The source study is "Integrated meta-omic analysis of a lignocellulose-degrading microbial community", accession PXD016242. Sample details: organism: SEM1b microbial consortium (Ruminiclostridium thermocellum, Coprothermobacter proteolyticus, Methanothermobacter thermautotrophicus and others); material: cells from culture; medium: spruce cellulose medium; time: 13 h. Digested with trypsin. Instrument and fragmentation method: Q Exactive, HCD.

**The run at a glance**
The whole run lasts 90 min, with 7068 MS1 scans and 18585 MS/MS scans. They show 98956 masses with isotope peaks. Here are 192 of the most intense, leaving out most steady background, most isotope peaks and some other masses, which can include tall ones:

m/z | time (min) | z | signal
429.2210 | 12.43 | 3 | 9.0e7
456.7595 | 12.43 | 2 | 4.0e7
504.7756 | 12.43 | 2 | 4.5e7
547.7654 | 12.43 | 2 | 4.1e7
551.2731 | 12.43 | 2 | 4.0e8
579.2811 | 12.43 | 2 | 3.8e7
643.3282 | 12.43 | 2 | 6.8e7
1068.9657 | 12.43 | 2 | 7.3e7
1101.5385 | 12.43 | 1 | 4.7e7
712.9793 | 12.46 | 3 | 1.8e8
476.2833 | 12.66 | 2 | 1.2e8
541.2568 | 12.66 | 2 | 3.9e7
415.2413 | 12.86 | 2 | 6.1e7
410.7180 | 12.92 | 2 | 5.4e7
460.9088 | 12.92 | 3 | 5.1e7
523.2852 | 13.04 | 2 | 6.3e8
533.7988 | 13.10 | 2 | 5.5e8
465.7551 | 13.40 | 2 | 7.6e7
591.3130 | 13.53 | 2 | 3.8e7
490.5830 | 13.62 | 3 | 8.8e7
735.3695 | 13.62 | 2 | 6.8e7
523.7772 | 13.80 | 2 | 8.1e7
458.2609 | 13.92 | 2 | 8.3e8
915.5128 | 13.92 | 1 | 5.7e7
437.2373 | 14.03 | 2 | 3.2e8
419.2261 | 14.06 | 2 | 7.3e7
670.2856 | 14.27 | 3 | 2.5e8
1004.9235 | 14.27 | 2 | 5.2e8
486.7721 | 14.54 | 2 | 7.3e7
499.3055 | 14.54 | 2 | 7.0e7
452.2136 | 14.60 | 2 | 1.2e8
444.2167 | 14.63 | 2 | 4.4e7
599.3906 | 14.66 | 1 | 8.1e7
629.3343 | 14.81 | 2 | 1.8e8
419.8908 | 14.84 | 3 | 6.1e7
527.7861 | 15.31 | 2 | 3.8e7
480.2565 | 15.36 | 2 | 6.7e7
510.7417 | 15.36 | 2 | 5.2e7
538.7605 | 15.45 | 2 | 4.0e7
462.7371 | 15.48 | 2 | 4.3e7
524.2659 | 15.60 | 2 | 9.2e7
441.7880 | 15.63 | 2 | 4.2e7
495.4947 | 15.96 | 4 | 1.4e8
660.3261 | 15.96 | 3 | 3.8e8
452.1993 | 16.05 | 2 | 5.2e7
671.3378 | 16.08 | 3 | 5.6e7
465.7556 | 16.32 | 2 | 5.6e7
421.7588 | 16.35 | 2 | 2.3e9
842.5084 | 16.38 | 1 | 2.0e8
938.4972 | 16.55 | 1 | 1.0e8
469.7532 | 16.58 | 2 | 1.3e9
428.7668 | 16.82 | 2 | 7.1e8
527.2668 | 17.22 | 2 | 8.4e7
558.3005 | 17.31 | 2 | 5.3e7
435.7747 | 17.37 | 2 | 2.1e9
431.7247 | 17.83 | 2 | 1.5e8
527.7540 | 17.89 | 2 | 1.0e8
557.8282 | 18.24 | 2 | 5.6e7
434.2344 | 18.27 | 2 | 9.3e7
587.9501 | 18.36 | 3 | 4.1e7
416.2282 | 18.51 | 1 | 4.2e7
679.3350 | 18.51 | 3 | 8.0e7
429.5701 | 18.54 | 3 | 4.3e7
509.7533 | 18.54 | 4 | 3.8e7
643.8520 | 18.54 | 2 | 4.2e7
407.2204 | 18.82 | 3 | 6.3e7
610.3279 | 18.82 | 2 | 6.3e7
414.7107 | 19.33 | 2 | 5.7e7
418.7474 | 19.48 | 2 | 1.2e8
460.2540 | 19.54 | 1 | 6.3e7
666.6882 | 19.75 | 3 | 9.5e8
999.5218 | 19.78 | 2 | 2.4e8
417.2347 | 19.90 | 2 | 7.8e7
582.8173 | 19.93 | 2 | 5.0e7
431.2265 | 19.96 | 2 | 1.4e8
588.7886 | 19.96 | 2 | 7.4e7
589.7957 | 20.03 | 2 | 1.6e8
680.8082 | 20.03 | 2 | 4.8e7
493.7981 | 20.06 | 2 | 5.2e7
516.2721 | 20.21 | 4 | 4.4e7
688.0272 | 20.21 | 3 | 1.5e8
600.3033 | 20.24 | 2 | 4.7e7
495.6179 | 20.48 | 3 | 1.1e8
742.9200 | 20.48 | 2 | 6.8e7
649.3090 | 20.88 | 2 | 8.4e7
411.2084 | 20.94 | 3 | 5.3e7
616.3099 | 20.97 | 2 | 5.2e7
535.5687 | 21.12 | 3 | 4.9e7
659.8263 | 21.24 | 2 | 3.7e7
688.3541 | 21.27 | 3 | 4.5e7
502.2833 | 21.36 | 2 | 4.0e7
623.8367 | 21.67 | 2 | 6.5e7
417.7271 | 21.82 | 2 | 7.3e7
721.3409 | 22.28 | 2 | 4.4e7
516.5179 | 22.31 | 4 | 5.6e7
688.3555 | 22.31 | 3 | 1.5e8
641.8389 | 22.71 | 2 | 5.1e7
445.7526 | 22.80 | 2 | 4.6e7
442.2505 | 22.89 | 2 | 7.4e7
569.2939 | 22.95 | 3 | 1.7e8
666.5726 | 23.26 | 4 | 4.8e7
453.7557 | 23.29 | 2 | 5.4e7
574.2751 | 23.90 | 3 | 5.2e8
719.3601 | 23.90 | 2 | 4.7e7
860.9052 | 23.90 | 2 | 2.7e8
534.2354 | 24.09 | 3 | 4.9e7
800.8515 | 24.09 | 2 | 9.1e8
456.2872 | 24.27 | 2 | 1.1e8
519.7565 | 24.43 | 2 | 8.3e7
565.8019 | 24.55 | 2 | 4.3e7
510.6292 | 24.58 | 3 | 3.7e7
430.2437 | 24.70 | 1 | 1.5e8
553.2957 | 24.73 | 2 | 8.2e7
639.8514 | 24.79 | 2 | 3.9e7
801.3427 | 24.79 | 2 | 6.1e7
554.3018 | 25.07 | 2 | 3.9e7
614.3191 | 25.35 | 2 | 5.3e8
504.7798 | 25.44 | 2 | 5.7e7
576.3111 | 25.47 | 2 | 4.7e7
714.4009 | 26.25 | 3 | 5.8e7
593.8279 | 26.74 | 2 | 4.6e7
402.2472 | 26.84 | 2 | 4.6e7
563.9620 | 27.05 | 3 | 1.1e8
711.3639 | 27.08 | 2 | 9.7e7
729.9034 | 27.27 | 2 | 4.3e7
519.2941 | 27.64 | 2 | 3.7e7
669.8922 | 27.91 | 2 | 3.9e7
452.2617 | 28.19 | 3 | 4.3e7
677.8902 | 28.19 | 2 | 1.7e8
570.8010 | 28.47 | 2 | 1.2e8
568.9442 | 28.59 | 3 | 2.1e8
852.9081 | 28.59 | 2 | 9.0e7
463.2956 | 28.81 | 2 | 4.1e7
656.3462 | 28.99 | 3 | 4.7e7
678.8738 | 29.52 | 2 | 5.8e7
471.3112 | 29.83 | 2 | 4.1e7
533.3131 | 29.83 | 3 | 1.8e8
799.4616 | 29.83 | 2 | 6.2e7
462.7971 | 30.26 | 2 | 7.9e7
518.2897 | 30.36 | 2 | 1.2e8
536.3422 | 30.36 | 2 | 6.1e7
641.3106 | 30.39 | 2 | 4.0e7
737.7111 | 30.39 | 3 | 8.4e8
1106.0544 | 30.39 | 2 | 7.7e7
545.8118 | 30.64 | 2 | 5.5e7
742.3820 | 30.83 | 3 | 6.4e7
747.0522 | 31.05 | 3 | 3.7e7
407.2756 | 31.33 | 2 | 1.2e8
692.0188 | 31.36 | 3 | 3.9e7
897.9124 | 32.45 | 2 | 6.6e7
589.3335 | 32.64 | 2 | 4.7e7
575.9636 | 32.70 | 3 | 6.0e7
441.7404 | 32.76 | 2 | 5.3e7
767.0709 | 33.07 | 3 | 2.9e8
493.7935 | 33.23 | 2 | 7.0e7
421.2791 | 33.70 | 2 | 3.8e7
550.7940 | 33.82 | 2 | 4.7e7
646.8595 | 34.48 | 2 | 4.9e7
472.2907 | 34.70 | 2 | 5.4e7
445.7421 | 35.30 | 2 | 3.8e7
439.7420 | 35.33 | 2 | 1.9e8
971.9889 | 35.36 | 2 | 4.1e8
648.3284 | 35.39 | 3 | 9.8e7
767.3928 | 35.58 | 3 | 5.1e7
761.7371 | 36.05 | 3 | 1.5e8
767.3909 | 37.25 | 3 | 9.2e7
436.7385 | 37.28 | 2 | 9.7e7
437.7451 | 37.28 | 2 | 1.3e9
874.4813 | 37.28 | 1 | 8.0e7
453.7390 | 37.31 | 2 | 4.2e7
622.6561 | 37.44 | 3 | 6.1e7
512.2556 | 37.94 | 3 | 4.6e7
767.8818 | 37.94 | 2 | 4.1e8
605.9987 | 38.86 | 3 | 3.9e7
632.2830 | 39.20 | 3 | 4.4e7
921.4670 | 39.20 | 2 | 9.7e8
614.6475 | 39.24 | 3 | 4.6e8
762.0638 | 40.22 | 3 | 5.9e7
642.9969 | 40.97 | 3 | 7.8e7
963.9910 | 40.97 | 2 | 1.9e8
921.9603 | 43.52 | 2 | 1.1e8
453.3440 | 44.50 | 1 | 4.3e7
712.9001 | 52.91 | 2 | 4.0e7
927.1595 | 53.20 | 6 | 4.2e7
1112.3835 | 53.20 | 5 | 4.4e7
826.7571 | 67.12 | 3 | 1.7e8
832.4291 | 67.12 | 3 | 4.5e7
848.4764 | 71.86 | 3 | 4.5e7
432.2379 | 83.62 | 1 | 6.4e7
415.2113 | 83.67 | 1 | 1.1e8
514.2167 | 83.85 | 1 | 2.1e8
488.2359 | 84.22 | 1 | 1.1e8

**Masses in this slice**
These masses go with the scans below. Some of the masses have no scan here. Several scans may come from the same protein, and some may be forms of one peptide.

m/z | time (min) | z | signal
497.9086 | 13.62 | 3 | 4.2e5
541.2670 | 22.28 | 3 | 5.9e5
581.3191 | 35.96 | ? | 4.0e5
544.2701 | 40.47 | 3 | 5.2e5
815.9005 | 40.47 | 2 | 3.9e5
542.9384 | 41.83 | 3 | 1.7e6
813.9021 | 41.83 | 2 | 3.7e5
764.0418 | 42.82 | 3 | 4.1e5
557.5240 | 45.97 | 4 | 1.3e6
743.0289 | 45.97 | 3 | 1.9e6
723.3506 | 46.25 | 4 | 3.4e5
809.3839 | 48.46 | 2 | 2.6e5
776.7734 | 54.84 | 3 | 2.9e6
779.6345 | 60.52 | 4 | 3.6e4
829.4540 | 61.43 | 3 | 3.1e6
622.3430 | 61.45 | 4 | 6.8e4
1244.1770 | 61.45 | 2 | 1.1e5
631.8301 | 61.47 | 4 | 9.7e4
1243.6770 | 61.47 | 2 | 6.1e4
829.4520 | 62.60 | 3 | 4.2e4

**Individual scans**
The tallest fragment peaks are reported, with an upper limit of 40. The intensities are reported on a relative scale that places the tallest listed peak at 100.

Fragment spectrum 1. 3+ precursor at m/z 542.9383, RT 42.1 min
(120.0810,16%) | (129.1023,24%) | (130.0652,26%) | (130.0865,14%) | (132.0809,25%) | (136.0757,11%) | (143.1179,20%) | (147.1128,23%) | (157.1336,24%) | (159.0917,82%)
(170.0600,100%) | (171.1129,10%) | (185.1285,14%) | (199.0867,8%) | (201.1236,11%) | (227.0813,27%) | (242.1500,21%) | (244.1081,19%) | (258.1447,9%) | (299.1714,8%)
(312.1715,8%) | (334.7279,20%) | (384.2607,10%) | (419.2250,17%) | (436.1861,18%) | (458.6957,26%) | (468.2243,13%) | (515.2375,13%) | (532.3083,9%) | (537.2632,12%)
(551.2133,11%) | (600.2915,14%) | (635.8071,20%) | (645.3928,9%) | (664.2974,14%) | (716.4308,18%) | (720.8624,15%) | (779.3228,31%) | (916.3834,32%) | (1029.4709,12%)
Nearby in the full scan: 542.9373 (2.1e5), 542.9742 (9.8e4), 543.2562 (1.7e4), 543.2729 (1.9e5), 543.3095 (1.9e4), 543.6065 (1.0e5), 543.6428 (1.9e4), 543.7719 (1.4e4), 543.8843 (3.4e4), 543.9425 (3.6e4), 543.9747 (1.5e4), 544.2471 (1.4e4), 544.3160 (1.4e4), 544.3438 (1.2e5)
Match: WGLAGLLHDIDC[+57.0215]EK 99%
Marked peaks: 129.1023: y1-H2O | 130.0865: y1-NH3 | 143.1179: int. GL-CO | 147.1128: y1 | 157.1336: int. LA-CO | 159.0917: immonium W | 171.1129: int. GL | 185.1285: int. LA | 242.1500: int. GLA | 244.1081: b2 | 258.1447: y2-H2O | 299.1714: int. GLAG | 436.1861: y3 | 458.6957: y7 2+ | 515.2375: y8 2+ | 537.2632: parent-NH3 3+ | 551.2133: y4 | 600.2915: y10 2+ | 635.8071: y11 2+ | 664.2974: y5 | 720.8624: y13 2+ | 779.3228: y6 | 916.3834: y7 | 1029.4709: y8

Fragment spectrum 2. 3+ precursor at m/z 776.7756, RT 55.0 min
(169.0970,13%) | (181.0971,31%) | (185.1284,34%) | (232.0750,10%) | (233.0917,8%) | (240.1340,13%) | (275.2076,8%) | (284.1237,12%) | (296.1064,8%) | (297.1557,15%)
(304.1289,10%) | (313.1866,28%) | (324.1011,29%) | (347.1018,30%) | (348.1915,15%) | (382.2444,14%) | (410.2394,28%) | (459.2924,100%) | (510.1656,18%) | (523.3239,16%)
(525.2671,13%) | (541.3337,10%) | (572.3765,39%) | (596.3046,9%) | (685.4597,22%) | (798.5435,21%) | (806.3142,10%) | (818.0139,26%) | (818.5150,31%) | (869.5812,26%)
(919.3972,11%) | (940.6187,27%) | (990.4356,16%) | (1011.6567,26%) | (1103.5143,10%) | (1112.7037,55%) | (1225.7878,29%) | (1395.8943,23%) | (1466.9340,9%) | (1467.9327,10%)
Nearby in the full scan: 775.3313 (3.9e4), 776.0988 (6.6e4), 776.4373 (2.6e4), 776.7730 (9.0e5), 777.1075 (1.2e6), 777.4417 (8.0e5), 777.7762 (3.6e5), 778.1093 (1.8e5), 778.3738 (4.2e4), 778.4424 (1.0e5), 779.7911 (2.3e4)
Match: ALYC[+57.0215]ADPAAGLITAAALILPSKK 99%
Marked peaks: 169.0970: int. PA | 185.1284: b2 | 232.0750: int. C[+57.0215]A | 240.1340: int. PAA | 275.2076: y2 | 284.1237: int. ADP | 296.1064: int. YC[+57.0215]-CO | 297.1557: int. PAAG | 313.1866: int. PSK | 324.1011: int. YC[+57.0215] | 347.1018: int. C[+57.0215]AD | 348.1915: b3 | 410.2394: int. PAAGL | 459.2924: y4 | 510.1656: int. YC[+57.0215]AD | 523.3239: int. PAAGLI | 572.3765: y5 | 685.4597: y6 | 798.5435: y7 | 818.0139: y17 2+ | 818.5150: y17 2+ isotope | 869.5812: y8 | 940.6187: y9 | 990.4356: b10 | 1011.6567: y10 | 1103.5143: b11 | 1112.7037: y11 | 1225.7878: y12 | 1395.8943: y14 | 1466.9340: y15 | 1467.9327: y15 isotope

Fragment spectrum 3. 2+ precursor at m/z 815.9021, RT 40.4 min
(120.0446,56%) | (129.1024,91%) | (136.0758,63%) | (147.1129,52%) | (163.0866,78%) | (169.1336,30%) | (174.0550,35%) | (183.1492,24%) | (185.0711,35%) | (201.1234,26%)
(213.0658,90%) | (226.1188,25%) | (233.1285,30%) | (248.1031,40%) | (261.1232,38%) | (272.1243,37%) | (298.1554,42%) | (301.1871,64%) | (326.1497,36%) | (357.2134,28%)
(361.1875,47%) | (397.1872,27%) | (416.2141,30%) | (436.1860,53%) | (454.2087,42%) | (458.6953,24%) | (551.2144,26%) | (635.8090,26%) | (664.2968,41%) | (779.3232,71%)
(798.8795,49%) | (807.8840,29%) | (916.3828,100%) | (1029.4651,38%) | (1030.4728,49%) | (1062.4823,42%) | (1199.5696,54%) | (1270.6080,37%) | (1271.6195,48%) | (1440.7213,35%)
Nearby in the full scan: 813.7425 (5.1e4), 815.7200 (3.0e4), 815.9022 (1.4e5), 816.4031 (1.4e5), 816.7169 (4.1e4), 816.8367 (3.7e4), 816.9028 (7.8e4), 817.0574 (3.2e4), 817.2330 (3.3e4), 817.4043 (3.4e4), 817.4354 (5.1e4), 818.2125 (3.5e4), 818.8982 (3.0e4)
Compared with scan 1, this peptide measures about 4.00 Da heavier. The peaks in common include scan 1's y3, y4, y5, y6, y7, y7 2+, y8 and y11 2+. Moved by the same mass: that scan's b2 to 248.1031.
Match: W[+3.9949]GLAGLLHDIDC[+57.0215]EK 90%
Marked peaks: 129.1024: y1-H2O | 147.1129: y1 | 163.0866: a1 | 248.1031: b2 | 361.1875: b3 | 436.1860: y3 | 458.6953: y7 2+ | 551.2144: y4 | 635.8090: y11 2+ | 664.2968: y5 | 779.3232: y6 | 916.3828: y7 | 1029.4651: y8 | 1030.4728: y8 isotope | 1199.5696: y10 | 1270.6080: y11 | 1271.6195: y11 isotope | 1440.7213: y13

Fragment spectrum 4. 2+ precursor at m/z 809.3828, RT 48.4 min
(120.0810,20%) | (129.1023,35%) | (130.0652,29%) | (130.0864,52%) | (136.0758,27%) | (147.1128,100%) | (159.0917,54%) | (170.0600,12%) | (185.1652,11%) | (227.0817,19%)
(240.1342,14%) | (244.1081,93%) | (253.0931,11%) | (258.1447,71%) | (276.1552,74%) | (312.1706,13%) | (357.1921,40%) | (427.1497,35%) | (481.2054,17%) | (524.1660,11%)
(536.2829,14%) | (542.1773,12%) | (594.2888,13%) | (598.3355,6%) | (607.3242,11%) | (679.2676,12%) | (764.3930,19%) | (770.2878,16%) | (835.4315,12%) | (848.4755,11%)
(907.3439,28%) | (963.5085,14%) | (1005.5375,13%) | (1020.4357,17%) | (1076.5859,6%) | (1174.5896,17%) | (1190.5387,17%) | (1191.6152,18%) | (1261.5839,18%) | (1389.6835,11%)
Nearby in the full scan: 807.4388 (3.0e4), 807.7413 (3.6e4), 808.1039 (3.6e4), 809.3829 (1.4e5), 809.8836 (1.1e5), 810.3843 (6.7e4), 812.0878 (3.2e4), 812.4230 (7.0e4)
Compared with scan 1, the neutral mass is about 9.04 Da lighter. Shared peaks include that scan's b2 and y1. Moved by the same mass: scan 1's y3 to 427.1497, y4 to 542.1773, y6 to 770.2878, y7 to 907.3439, y8 to 1020.4357.
Match: WGLAGLLHDIDC[+47.9847]EK 90%
Marked peaks: 129.1023: y1-H2O | 130.0864: y1-NH3 | 147.1128: y1 | 159.0917: immonium W | 244.1081: b2 | 253.0931: int. HD | 258.1447: y2-H2O | 276.1552: y2 | 357.1921: b3 | 427.1497: y3 | 481.2054: int. HDID | 524.1660: y4-H2O | 542.1773: y4 | 598.3355: b6 | 770.2878: y6 | 848.4755: b8 | 907.3439: y7 | 963.5085: b9 | 1020.4357: y8 | 1076.5859: b10 | 1190.5387: y10 | 1191.6152: b11 | 1261.5839: y11

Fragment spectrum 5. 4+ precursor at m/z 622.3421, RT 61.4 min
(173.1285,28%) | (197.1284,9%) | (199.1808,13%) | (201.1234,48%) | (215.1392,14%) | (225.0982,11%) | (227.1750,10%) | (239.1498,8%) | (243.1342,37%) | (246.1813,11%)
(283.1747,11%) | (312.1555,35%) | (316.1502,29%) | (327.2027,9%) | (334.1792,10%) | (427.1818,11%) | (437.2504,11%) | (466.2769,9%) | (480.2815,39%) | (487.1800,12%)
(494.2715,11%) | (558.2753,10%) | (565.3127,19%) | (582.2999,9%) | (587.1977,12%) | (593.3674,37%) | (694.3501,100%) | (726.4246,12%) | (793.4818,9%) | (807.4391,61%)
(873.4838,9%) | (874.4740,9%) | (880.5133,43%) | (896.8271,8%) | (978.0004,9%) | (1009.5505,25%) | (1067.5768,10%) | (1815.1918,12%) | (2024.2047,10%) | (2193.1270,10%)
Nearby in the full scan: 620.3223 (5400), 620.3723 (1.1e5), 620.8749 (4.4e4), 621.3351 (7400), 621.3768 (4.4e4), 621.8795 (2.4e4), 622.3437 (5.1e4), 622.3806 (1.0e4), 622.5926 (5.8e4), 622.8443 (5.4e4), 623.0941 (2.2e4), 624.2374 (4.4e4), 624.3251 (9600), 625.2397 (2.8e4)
Match: HSLVGAEILESLDIESSIIYAVK 99%
Marked peaks: 173.1285: int. SL-CO | 199.1808: int. IL-CO | 201.1234: int. SL | 215.1392: int. EI-CO | 225.0982: b2 | 227.1750: int. IL | 243.1342: int. EI | 246.1813: y2 | 316.1502: int. SLD | 437.2504: b4 | 466.2769: a5 | 480.2815: y4 | 494.2715: b5 | 565.3127: b6 | 593.3674: y5 | 694.3501: b7 | 793.4818: y7 | 807.4391: b8 | 880.5133: y8 | 1009.5505: y9

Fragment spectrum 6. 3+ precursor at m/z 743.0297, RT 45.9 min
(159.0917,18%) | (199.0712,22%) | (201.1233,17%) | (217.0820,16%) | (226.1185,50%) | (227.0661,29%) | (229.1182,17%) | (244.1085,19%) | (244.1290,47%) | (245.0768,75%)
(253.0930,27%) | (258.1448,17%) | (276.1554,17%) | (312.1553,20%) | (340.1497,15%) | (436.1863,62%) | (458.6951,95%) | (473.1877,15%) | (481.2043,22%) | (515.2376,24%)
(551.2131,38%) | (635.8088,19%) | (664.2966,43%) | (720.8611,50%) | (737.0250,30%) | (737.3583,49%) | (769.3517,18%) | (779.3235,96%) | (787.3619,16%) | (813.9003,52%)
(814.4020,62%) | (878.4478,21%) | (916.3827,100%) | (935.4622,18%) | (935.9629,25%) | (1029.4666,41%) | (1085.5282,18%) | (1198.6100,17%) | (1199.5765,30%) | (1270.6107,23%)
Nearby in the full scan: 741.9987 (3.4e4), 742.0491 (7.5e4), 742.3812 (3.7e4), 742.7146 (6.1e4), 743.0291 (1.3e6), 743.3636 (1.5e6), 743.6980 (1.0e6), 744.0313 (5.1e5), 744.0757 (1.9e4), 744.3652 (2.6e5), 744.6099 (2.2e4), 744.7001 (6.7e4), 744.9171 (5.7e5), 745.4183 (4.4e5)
Compared with scan 1, this peptide measures about 600.27 Da heavier. Recurring here: scan 1's y5, y6, y7, y7 2+, y8, y8 2+, y11 2+ and y13 2+.
Match: EDIDKWGLAGLLHDIDC[+57.0215]EK 99%
Marked peaks: 159.0917: immonium W | 201.1233: int. DI-CO | 217.0820: a2 | 227.0661: b2-H2O | 229.1182: int. DI | 244.1085: int. WG | 244.1290: int. DK | 245.0768: b2 | 253.0930: int. HD | 258.1448: y2-H2O | 276.1554: y2 | 340.1497: b3-H2O | 436.1863: y3 | 458.6951: y7 2+ | 473.1877: b4 | 481.2043: int. HDID | 515.2376: y8 2+ | 551.2131: y4 | 635.8088: y11 2+ | 664.2966: y5 | 720.8611: y13 2+ | 737.0250: parent-H2O 3+ | 737.3583: parent-NH3 3+ | 769.3517: b6-H2O | 779.3235: y6 | 787.3619: b6 | 813.9003: y14 2+ | 814.4020: y14 2+ isotope | 916.3827: y7 | 935.4622: y16 2+ | 935.9629: y16 2+ isotope | 1029.4666: y8 | 1085.5282: b10 | 1198.6100: b11 | 1199.5765: y10 | 1270.6107: y11

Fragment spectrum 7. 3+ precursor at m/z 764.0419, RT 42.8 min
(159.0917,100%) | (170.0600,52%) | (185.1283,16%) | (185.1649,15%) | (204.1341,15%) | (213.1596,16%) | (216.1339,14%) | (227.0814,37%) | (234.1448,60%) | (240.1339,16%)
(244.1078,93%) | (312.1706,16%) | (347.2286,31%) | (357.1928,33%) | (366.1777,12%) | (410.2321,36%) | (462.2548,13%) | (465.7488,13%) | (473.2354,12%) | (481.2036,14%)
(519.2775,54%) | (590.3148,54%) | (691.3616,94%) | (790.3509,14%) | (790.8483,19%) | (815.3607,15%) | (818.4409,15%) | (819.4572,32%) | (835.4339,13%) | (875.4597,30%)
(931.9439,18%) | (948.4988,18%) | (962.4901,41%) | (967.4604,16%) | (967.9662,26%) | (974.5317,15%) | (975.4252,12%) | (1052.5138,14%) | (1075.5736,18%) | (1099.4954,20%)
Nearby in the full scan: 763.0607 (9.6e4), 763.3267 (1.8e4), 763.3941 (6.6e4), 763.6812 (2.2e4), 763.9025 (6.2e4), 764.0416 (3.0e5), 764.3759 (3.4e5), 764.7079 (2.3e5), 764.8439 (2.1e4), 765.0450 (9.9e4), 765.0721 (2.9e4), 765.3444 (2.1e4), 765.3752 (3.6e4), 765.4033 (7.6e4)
Against scan 4, the neutral mass is about 672.35 Da heavier. Shared peaks include that scan's b2 and b3. Moved by the same mass: scan 4's y1 to 819.4572 (y8 here), y2 to 948.4988 (y9 here), y3 to 1099.4954 (y10 here).
Match: WGLAGLLHDIDC[+47.9847]EKTAGDISK 90%
Marked peaks: 159.0917: immonium W | 185.1283: int. LA | 216.1339: y2-H2O | 234.1448: y2 | 244.1078: b2 | 347.2286: y3 | 357.1928: b3 | 366.1777: int. LHD | 410.2321: y8 2+ | 462.2548: y4 | 465.7488: y9-H2O 2+ | 481.2036: int. HDID | 519.2775: y5 | 590.3148: y6 | 691.3616: y7 | 790.3509: y14 2+ | 790.8483: y14 2+ isotope | 819.4572: y8 | 931.9439: y17 2+ | 948.4988: y9 | 967.4604: y18 2+ | 967.9662: y18 2+ isotope | 1052.5138: y20 2+ | 1099.4954: y10

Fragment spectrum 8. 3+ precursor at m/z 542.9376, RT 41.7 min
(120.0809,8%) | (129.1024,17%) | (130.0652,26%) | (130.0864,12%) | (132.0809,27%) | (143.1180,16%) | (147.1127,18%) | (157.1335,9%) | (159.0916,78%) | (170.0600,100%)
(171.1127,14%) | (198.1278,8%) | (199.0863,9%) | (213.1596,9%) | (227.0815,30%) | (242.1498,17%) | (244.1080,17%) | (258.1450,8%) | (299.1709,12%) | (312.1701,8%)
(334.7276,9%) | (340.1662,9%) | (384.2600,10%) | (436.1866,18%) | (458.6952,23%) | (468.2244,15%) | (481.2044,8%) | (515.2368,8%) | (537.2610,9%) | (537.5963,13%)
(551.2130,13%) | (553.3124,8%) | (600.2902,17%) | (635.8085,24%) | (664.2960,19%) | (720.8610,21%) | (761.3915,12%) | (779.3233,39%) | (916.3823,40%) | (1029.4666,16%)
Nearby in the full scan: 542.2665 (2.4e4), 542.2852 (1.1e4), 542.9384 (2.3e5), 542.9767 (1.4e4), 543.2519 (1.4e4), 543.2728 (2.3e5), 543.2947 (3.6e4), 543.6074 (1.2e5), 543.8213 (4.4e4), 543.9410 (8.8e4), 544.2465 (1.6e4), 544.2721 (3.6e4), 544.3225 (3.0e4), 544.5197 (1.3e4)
The same precursor as scan 1 and at about the same time. Shared peaks include scan 1's y6, y7, y7 2+, y8, y8 2+, y10 2+, y11 2+ and y13 2+.
Match: WGLAGLLHDIDC[+57.0215]EK 99%
Marked peaks: 129.1024: y1-H2O | 130.0864: y1-NH3 | 143.1180: int. GL-CO | 147.1127: y1 | 159.0916: immonium W | 171.1127: int. GL | 242.1498: int. GLA | 244.1080: b2 | 258.1450: y2-H2O | 299.1709: int. GLAG | 436.1866: y3 | 458.6952: y7 2+ | 481.2044: int. HDID | 515.2368: y8 2+ | 537.2610: parent-NH3 3+ | 537.5963: parent-NH3 3+ isotope | 551.2130: y4 | 600.2902: y10 2+ | 635.8085: y11 2+ | 664.2960: y5 | 720.8610: y13 2+ | 779.3233: y6 | 916.3823: y7 | 1029.4666: y8

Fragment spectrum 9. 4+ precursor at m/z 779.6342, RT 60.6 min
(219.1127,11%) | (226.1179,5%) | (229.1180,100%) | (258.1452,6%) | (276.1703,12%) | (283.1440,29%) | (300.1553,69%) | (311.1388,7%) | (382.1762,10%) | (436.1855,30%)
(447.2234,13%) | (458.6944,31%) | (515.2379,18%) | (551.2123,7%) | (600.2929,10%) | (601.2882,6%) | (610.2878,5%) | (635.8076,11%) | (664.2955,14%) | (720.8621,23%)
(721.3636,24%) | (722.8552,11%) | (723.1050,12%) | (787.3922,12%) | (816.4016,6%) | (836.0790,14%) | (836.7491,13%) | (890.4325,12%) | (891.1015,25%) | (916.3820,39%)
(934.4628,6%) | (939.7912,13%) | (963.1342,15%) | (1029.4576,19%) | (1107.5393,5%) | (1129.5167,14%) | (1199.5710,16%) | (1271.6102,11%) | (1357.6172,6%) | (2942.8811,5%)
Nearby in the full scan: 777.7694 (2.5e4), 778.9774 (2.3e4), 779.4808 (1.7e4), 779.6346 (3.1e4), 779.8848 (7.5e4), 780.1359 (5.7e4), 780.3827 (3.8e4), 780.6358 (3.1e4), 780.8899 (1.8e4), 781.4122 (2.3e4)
Against scan 3, this peptide measures about 1484.72 Da heavier. Recurring here: that scan's y3, y4, y5, y7, y7 2+, y8, y10 and y11 2+.
Match: DLAFYFKEDIDKW[+3.9949]GLAGLLHDIDC[+57.0215]EK 85%
Marked peaks: 219.1127: int. AF | 229.1180: b2 | 258.1452: y2-H2O | 276.1703: int. FK | 283.1440: int. FY-CO | 300.1553: b3 | 311.1388: int. FY | 382.1762: int. AFY | 436.1855: y3 | 447.2234: b4 | 458.6944: y7 2+ | 515.2379: y8 2+ | 551.2123: y4 | 600.2929: y10 2+ | 610.2878: b5 | 635.8076: y11 2+ | 664.2955: y5 | 720.8621: y13 2+ | 721.3636: y13 2+ isotope | 836.0790: y21 3+ | 890.4325: y22 3+ | 916.3820: y7 | 963.1342: y24 3+ | 1029.4576: y8 | 1129.5167: b9 | 1199.5710: y10 | 1357.6172: b11

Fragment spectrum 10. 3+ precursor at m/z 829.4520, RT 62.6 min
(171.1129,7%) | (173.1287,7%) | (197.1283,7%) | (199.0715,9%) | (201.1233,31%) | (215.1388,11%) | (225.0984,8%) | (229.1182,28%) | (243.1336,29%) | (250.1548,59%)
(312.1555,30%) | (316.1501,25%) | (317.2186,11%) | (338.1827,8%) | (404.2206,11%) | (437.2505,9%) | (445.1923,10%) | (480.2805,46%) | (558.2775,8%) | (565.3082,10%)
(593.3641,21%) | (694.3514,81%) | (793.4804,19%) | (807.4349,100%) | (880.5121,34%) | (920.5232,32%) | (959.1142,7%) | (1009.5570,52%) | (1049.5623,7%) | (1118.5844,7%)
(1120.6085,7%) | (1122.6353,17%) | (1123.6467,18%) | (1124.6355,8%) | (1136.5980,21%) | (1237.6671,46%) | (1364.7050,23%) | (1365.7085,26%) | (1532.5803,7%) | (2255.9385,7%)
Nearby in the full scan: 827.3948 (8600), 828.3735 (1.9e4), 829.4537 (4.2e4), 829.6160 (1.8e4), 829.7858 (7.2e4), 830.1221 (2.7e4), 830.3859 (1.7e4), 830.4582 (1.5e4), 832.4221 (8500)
The same neutral mass as scan 5, at another charge. Shared peaks include that scan's b6, b7, b8, y4, y5, y7, y8 and y9.
Match: HSLVGAEILESLDIESSIIYAVK 99%
Marked peaks: 171.1129: int. AV | 173.1287: int. SL-CO | 201.1233: int. SL | 215.1388: int. EI-CO | 225.0984: b2 | 229.1182: int. LD | 243.1336: int. EI | 316.1501: int. SLD | 317.2186: y3 | 338.1827: b3 | 404.2206: b8 2+ | 437.2505: b4 | 445.1923: int. ESLD | 480.2805: y4 | 565.3082: b6 | 593.3641: y5 | 694.3514: b7 | 793.4804: y7 | 807.4349: b8 | 880.5121: y8 | 920.5232: b9 | 1009.5570: y9 | 1049.5623: b10 | 1118.5844: b11-H2O | 1122.6353: y10 | 1123.6467: y10 isotope | 1136.5980: b11 | 1237.6671: y11 | 1364.7050: b13 | 1365.7085: b13 isotope

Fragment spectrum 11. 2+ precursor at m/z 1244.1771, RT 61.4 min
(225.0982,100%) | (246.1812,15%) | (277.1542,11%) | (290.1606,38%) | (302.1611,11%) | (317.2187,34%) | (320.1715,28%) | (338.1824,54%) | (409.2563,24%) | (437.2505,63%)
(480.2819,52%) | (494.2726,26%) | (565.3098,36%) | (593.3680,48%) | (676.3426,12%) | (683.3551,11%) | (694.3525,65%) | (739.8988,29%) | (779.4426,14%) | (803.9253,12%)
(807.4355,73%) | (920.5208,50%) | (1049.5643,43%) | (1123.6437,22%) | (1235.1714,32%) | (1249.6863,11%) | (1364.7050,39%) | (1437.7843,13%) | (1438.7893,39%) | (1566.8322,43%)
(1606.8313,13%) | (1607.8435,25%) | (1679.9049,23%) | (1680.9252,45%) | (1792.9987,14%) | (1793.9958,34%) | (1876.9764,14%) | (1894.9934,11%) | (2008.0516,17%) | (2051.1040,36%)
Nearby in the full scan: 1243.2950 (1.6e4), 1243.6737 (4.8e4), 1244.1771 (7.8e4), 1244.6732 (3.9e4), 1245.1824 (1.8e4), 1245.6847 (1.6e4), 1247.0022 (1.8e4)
Match: HSLVGAEILESLDIESSIIYAVK via the M+1 peak 99%
Marked peaks: 225.0982: b2 | 246.1812: y2 | 277.1542: int. IY | 317.2187: y3 | 320.1715: b3-H2O | 338.1824: b3 | 409.2563: a4 | 437.2505: b4 | 480.2819: y4 | 494.2726: b5 | 565.3098: b6 | 593.3680: y5 | 676.3426: b7-H2O | 694.3525: b7 | 779.4426: a8 | 803.9253: b15 2+ | 807.4355: b8 | 920.5208: b9 | 1049.5643: b10 | 1235.1714: parent-NH3 2+ | 1249.6863: b12 | 1364.7050: b13 | 1437.7843: y13 | 1438.7893: y13 isotope | 1566.8322: y14 | 1606.8313: b15 | 1607.8435: b15 isotope | 1679.9049: y15 | 1792.9987: y16 | 1793.9958: y16 isotope

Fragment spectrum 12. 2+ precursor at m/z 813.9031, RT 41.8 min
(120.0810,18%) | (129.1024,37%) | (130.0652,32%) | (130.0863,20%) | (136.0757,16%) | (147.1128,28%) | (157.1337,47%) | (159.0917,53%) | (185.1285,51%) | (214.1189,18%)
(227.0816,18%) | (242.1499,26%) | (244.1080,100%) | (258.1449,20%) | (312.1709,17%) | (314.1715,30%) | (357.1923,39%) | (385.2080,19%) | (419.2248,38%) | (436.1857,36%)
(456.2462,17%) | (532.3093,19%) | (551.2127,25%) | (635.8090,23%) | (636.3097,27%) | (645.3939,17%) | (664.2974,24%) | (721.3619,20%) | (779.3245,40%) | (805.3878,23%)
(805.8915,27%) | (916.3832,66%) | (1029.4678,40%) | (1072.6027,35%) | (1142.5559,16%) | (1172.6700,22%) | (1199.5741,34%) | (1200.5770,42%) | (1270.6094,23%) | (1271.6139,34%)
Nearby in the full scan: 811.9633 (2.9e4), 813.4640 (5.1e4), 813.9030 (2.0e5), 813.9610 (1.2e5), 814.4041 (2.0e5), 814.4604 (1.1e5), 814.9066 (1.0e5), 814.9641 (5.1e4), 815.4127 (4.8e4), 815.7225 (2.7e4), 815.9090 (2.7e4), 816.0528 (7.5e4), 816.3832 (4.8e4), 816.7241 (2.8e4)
The same neutral mass as scan 8, in a different charge state and at about the same time. The peaks in common include that scan's y1, y3, y4, y5, y6, y7, y8 and y11 2+.
Match: WGLAGLLHDIDC[+57.0215]EK 99%
Marked peaks: 129.1024: y1-H2O | 130.0863: y1-NH3 | 147.1128: y1 | 157.1337: int. LA-CO | 159.0917: immonium W | 185.1285: int. LA | 242.1499: int. GLA | 244.1080: b2 | 258.1449: y2-H2O | 357.1923: b3 | 436.1857: y3 | 551.2127: y4 | 635.8090: y11 2+ | 636.3097: y11 2+ isotope | 664.2974: y5 | 779.3245: y6 | 805.3878: parent-NH3 2+ | 805.8915: parent-NH3 2+ isotope | 916.3832: y7 | 1029.4678: y8 | 1142.5559: y9 | 1199.5741: y10 | 1200.5770: y10 isotope | 1270.6094: y11 | 1271.6139: y11 isotope

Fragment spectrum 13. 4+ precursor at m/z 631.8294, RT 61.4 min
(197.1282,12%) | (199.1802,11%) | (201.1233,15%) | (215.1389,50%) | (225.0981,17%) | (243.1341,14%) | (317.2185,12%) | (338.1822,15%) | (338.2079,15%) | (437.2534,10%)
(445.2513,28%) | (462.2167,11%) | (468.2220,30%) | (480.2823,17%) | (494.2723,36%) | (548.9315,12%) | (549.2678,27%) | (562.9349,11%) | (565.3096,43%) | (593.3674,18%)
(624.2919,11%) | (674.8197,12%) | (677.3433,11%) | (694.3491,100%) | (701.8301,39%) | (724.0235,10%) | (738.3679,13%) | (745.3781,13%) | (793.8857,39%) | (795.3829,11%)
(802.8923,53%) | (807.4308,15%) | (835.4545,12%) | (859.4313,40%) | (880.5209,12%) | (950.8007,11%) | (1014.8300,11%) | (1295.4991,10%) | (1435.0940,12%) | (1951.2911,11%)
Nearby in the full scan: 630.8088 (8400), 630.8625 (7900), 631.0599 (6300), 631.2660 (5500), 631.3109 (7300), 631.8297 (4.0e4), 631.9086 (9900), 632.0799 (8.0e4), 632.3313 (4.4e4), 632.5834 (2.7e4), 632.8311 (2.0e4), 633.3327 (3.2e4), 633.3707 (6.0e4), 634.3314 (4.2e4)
Relative to scan 5, the neutral mass is about 37.95 Da heavier. Recurring here: that scan's b4, b5, b6, b7, b8, y4, y5 and y8.
Match: HSLVGAEILESLDIESSIIYAVK + a potassium ion in place of a proton (+37.956 Da) (site open) 90%
Marked peaks: 201.1233: int. SL | 215.1389: int. EI-CO | 225.0981: b2 | 243.1341: int. EI | 317.2185: y3 | 338.1822: b3 | 437.2534: b4 | 480.2823: y4 | 494.2723: b5 | 565.3096: b6 | 593.3674: y5 | 694.3491: b7 | 701.8301: b13 2+ | 738.3679: y13 2+ | 793.8857: y14-H2O 2+ | 802.8923: y14 2+ | 807.4308: b8 | 859.4313: y15 2+ | 880.5209: y8

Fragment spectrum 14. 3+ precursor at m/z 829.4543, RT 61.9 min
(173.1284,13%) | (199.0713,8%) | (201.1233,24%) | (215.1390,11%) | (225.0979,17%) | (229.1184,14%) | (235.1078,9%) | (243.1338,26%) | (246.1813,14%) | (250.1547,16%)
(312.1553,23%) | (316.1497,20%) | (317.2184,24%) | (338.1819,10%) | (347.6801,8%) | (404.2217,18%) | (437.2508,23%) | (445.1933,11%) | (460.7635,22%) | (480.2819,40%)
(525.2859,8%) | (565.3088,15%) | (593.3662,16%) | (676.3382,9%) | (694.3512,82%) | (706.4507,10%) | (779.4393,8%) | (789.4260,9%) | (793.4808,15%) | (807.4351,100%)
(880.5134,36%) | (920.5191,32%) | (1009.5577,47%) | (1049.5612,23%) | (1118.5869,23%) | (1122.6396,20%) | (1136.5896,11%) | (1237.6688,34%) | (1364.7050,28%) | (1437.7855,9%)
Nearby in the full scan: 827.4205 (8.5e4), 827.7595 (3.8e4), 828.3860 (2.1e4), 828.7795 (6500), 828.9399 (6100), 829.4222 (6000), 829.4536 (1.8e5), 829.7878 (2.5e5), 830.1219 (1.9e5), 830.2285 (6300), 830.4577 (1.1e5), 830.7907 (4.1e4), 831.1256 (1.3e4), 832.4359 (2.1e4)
The same neutral mass as scan 5, in a different charge state. The peaks in common include scan 5's b7, b8, y2, y4, y5, y7, y8 and y9.
Match: HSLVGAEILESLDIESSIIYAVK 99%
Marked peaks: 173.1284: int. SL-CO | 201.1233: int. SL | 215.1390: int. EI-CO | 225.0979: b2 | 229.1184: int. LD | 235.1078: int. YA | 243.1338: int. EI | 246.1813: y2 | 316.1497: int. SLD | 317.2184: y3 | 338.1819: b3 | 347.6801: b7 2+ | 404.2217: b8 2+ | 437.2508: b4 | 445.1933: int. ESLD | 460.7635: b9 2+ | 480.2819: y4 | 525.2859: b10 2+ | 565.3088: b6 | 593.3662: y5 | 676.3382: b7-H2O | 694.3512: b7 | 706.4507: y6 | 779.4393: a8 | 789.4260: b8-H2O | 793.4808: y7 | 807.4351: b8 | 880.5134: y8 | 920.5191: b9 | 1009.5577: y9 | 1049.5612: b10 | 1118.5869: b11-H2O | 1122.6396: y10 | 1136.5896: b11 | 1237.6688: y11 | 1364.7050: b13 | 1437.7855: y13

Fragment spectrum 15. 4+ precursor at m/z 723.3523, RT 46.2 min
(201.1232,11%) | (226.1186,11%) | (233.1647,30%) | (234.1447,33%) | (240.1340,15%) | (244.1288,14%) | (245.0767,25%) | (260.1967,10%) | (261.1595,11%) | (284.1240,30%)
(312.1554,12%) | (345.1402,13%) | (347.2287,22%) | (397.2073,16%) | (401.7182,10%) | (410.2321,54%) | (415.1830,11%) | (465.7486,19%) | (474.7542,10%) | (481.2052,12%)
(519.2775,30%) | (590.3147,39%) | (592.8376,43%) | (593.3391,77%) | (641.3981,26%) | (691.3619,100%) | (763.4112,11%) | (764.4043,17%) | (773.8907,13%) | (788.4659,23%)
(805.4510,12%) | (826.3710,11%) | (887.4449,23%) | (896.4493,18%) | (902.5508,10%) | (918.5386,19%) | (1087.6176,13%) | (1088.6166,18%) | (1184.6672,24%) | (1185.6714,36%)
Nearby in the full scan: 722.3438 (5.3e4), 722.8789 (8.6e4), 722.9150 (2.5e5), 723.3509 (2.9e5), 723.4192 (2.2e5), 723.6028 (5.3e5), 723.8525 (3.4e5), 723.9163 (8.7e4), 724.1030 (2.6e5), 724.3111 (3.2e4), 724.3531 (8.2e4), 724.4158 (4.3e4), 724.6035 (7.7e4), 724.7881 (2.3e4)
Match: EDIDKWGLAGLLHDIDC[+47.9847]EKTAGDISK 40%
Marked peaks: 201.1232: int. IS | 234.1447: y2 | 244.1288: int. DK | 245.0767: b2 | 345.1402: int. TAGD | 347.2287: y3 | 401.7182: y8-NH3 2+ | 410.2321: y8 2+ | 465.7486: y9-H2O 2+ | 474.7542: y9 2+ | 481.2052: int. HDID | 519.2775: y5 | 590.3147: y6 | 691.3619: y7 | 826.3710: b7-H2O | 887.4449: b16-H2O 2+ | 896.4493: b16 2+

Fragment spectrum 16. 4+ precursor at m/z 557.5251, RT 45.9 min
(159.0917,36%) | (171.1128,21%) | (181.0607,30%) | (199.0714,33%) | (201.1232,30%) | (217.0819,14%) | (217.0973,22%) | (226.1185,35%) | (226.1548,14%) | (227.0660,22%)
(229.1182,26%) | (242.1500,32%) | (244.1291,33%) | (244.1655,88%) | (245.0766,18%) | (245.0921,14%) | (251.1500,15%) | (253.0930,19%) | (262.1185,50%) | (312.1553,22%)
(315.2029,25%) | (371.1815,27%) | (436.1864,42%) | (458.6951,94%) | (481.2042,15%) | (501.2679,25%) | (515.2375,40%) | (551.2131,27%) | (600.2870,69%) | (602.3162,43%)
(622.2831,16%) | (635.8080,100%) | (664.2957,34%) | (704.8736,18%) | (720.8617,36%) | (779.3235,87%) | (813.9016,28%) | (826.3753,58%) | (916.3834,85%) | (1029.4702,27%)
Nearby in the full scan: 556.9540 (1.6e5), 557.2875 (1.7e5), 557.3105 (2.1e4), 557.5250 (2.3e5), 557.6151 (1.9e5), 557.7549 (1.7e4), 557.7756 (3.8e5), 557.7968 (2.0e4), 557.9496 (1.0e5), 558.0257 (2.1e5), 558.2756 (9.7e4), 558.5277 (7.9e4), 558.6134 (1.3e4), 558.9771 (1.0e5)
The same neutral mass as scan 6, in a different charge state and at about the same time. The peaks in common include scan 6's y6, y7, y7 2+, y8, y8 2+, y11 2+, y13 2+ and y14 2+.
Match: EDIDKWGLAGLLHDIDC[+57.0215]EK 99%
Marked peaks: 159.0917: immonium W | 171.1128: int. GL | 201.1232: int. DI-CO | 217.0819: a2 | 227.0660: b2-H2O | 229.1182: int. DI | 242.1500: int. GLA | 244.1291: int. DK | 245.0766: b2 | 251.1500: int. LH | 253.0930: int. HD | 436.1864: y3 | 458.6951: y7 2+ | 481.2042: int. HDID | 515.2375: y8 2+ | 551.2131: y4 | 600.2870: y10 2+ | 635.8080: y11 2+ | 664.2957: y5 | 720.8617: y13 2+ | 779.3235: y6 | 813.9016: y14 2+ | 826.3753: b7-H2O | 916.3834: y7 | 1029.4702: y8

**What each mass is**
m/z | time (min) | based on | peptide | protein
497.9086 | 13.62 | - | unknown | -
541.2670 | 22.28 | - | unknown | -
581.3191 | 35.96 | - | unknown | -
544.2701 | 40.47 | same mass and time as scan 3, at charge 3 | W[+3.9949]GLAGLLHDIDC[+57.0215]EK | Metal dependent phosphohydrolase (A3DBQ7)
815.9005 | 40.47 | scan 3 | W[+3.9949]GLAGLLHDIDC[+57.0215]EK | Metal dependent phosphohydrolase (A3DBQ7)
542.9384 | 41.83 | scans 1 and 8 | WGLAGLLHDIDC[+57.0215]EK | Metal dependent phosphohydrolase (A3DBQ7)
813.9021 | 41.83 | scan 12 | WGLAGLLHDIDC[+57.0215]EK | Metal dependent phosphohydrolase (A3DBQ7)
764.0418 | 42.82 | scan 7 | WGLAGLLHDIDC[+47.9847]EKTAGDISK | Metal dependent phosphohydrolase (A3DBQ7)
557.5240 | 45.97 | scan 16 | EDIDKWGLAGLLHDIDC[+57.0215]EK | Metal dependent phosphohydrolase (A3DBQ7)
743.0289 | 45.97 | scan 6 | EDIDKWGLAGLLHDIDC[+57.0215]EK | Metal dependent phosphohydrolase (A3DBQ7)
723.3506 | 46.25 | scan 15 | EDIDKWGLAGLLHDIDC[+47.9847]EKTAGDISK (only a guess) | Metal dependent phosphohydrolase (A3DBQ7), if the peptide is right
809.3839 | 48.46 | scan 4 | WGLAGLLHDIDC[+47.9847]EK | Metal dependent phosphohydrolase (A3DBQ7)
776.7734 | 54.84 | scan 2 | ALYC[+57.0215]ADPAAGLITAAALILPSKK | Metal dependent phosphohydrolase (A3DBQ7)
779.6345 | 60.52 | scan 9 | DLAFYFKEDIDKW[+3.9949]GLAGLLHDIDC[+57.0215]EK | Metal dependent phosphohydrolase (A3DBQ7)
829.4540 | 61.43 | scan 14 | HSLVGAEILESLDIESSIIYAVK | Metal dependent phosphohydrolase (A3DBQ7)
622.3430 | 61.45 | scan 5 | HSLVGAEILESLDIESSIIYAVK | Metal dependent phosphohydrolase (A3DBQ7)
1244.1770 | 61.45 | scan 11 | HSLVGAEILESLDIESSIIYAVK via the M+1 peak | Metal dependent phosphohydrolase (A3DBQ7)
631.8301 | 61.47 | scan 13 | HSLVGAEILESLDIESSIIYAVK with a potassium ion in place of a proton (+37.956 Da) (unlocalised) | Metal dependent phosphohydrolase (A3DBQ7)
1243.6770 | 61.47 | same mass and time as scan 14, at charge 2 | HSLVGAEILESLDIESSIIYAVK | Metal dependent phosphohydrolase (A3DBQ7)
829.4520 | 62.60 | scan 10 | HSLVGAEILESLDIESSIIYAVK | Metal dependent phosphohydrolase (A3DBQ7)

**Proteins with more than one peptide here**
- Scans 1, 2, 3, 4, 5, 6, 7, 8, 9, 10, 11, 12, 13, 14 and 16: 6 peptides of Metal dependent phosphohydrolase (Cthe_0145, A3DBQ7, Acetivibrio thermocellus). These scans cover residues 32-87 and 104-126 of its 183 residues. Scan 15 may belong here too.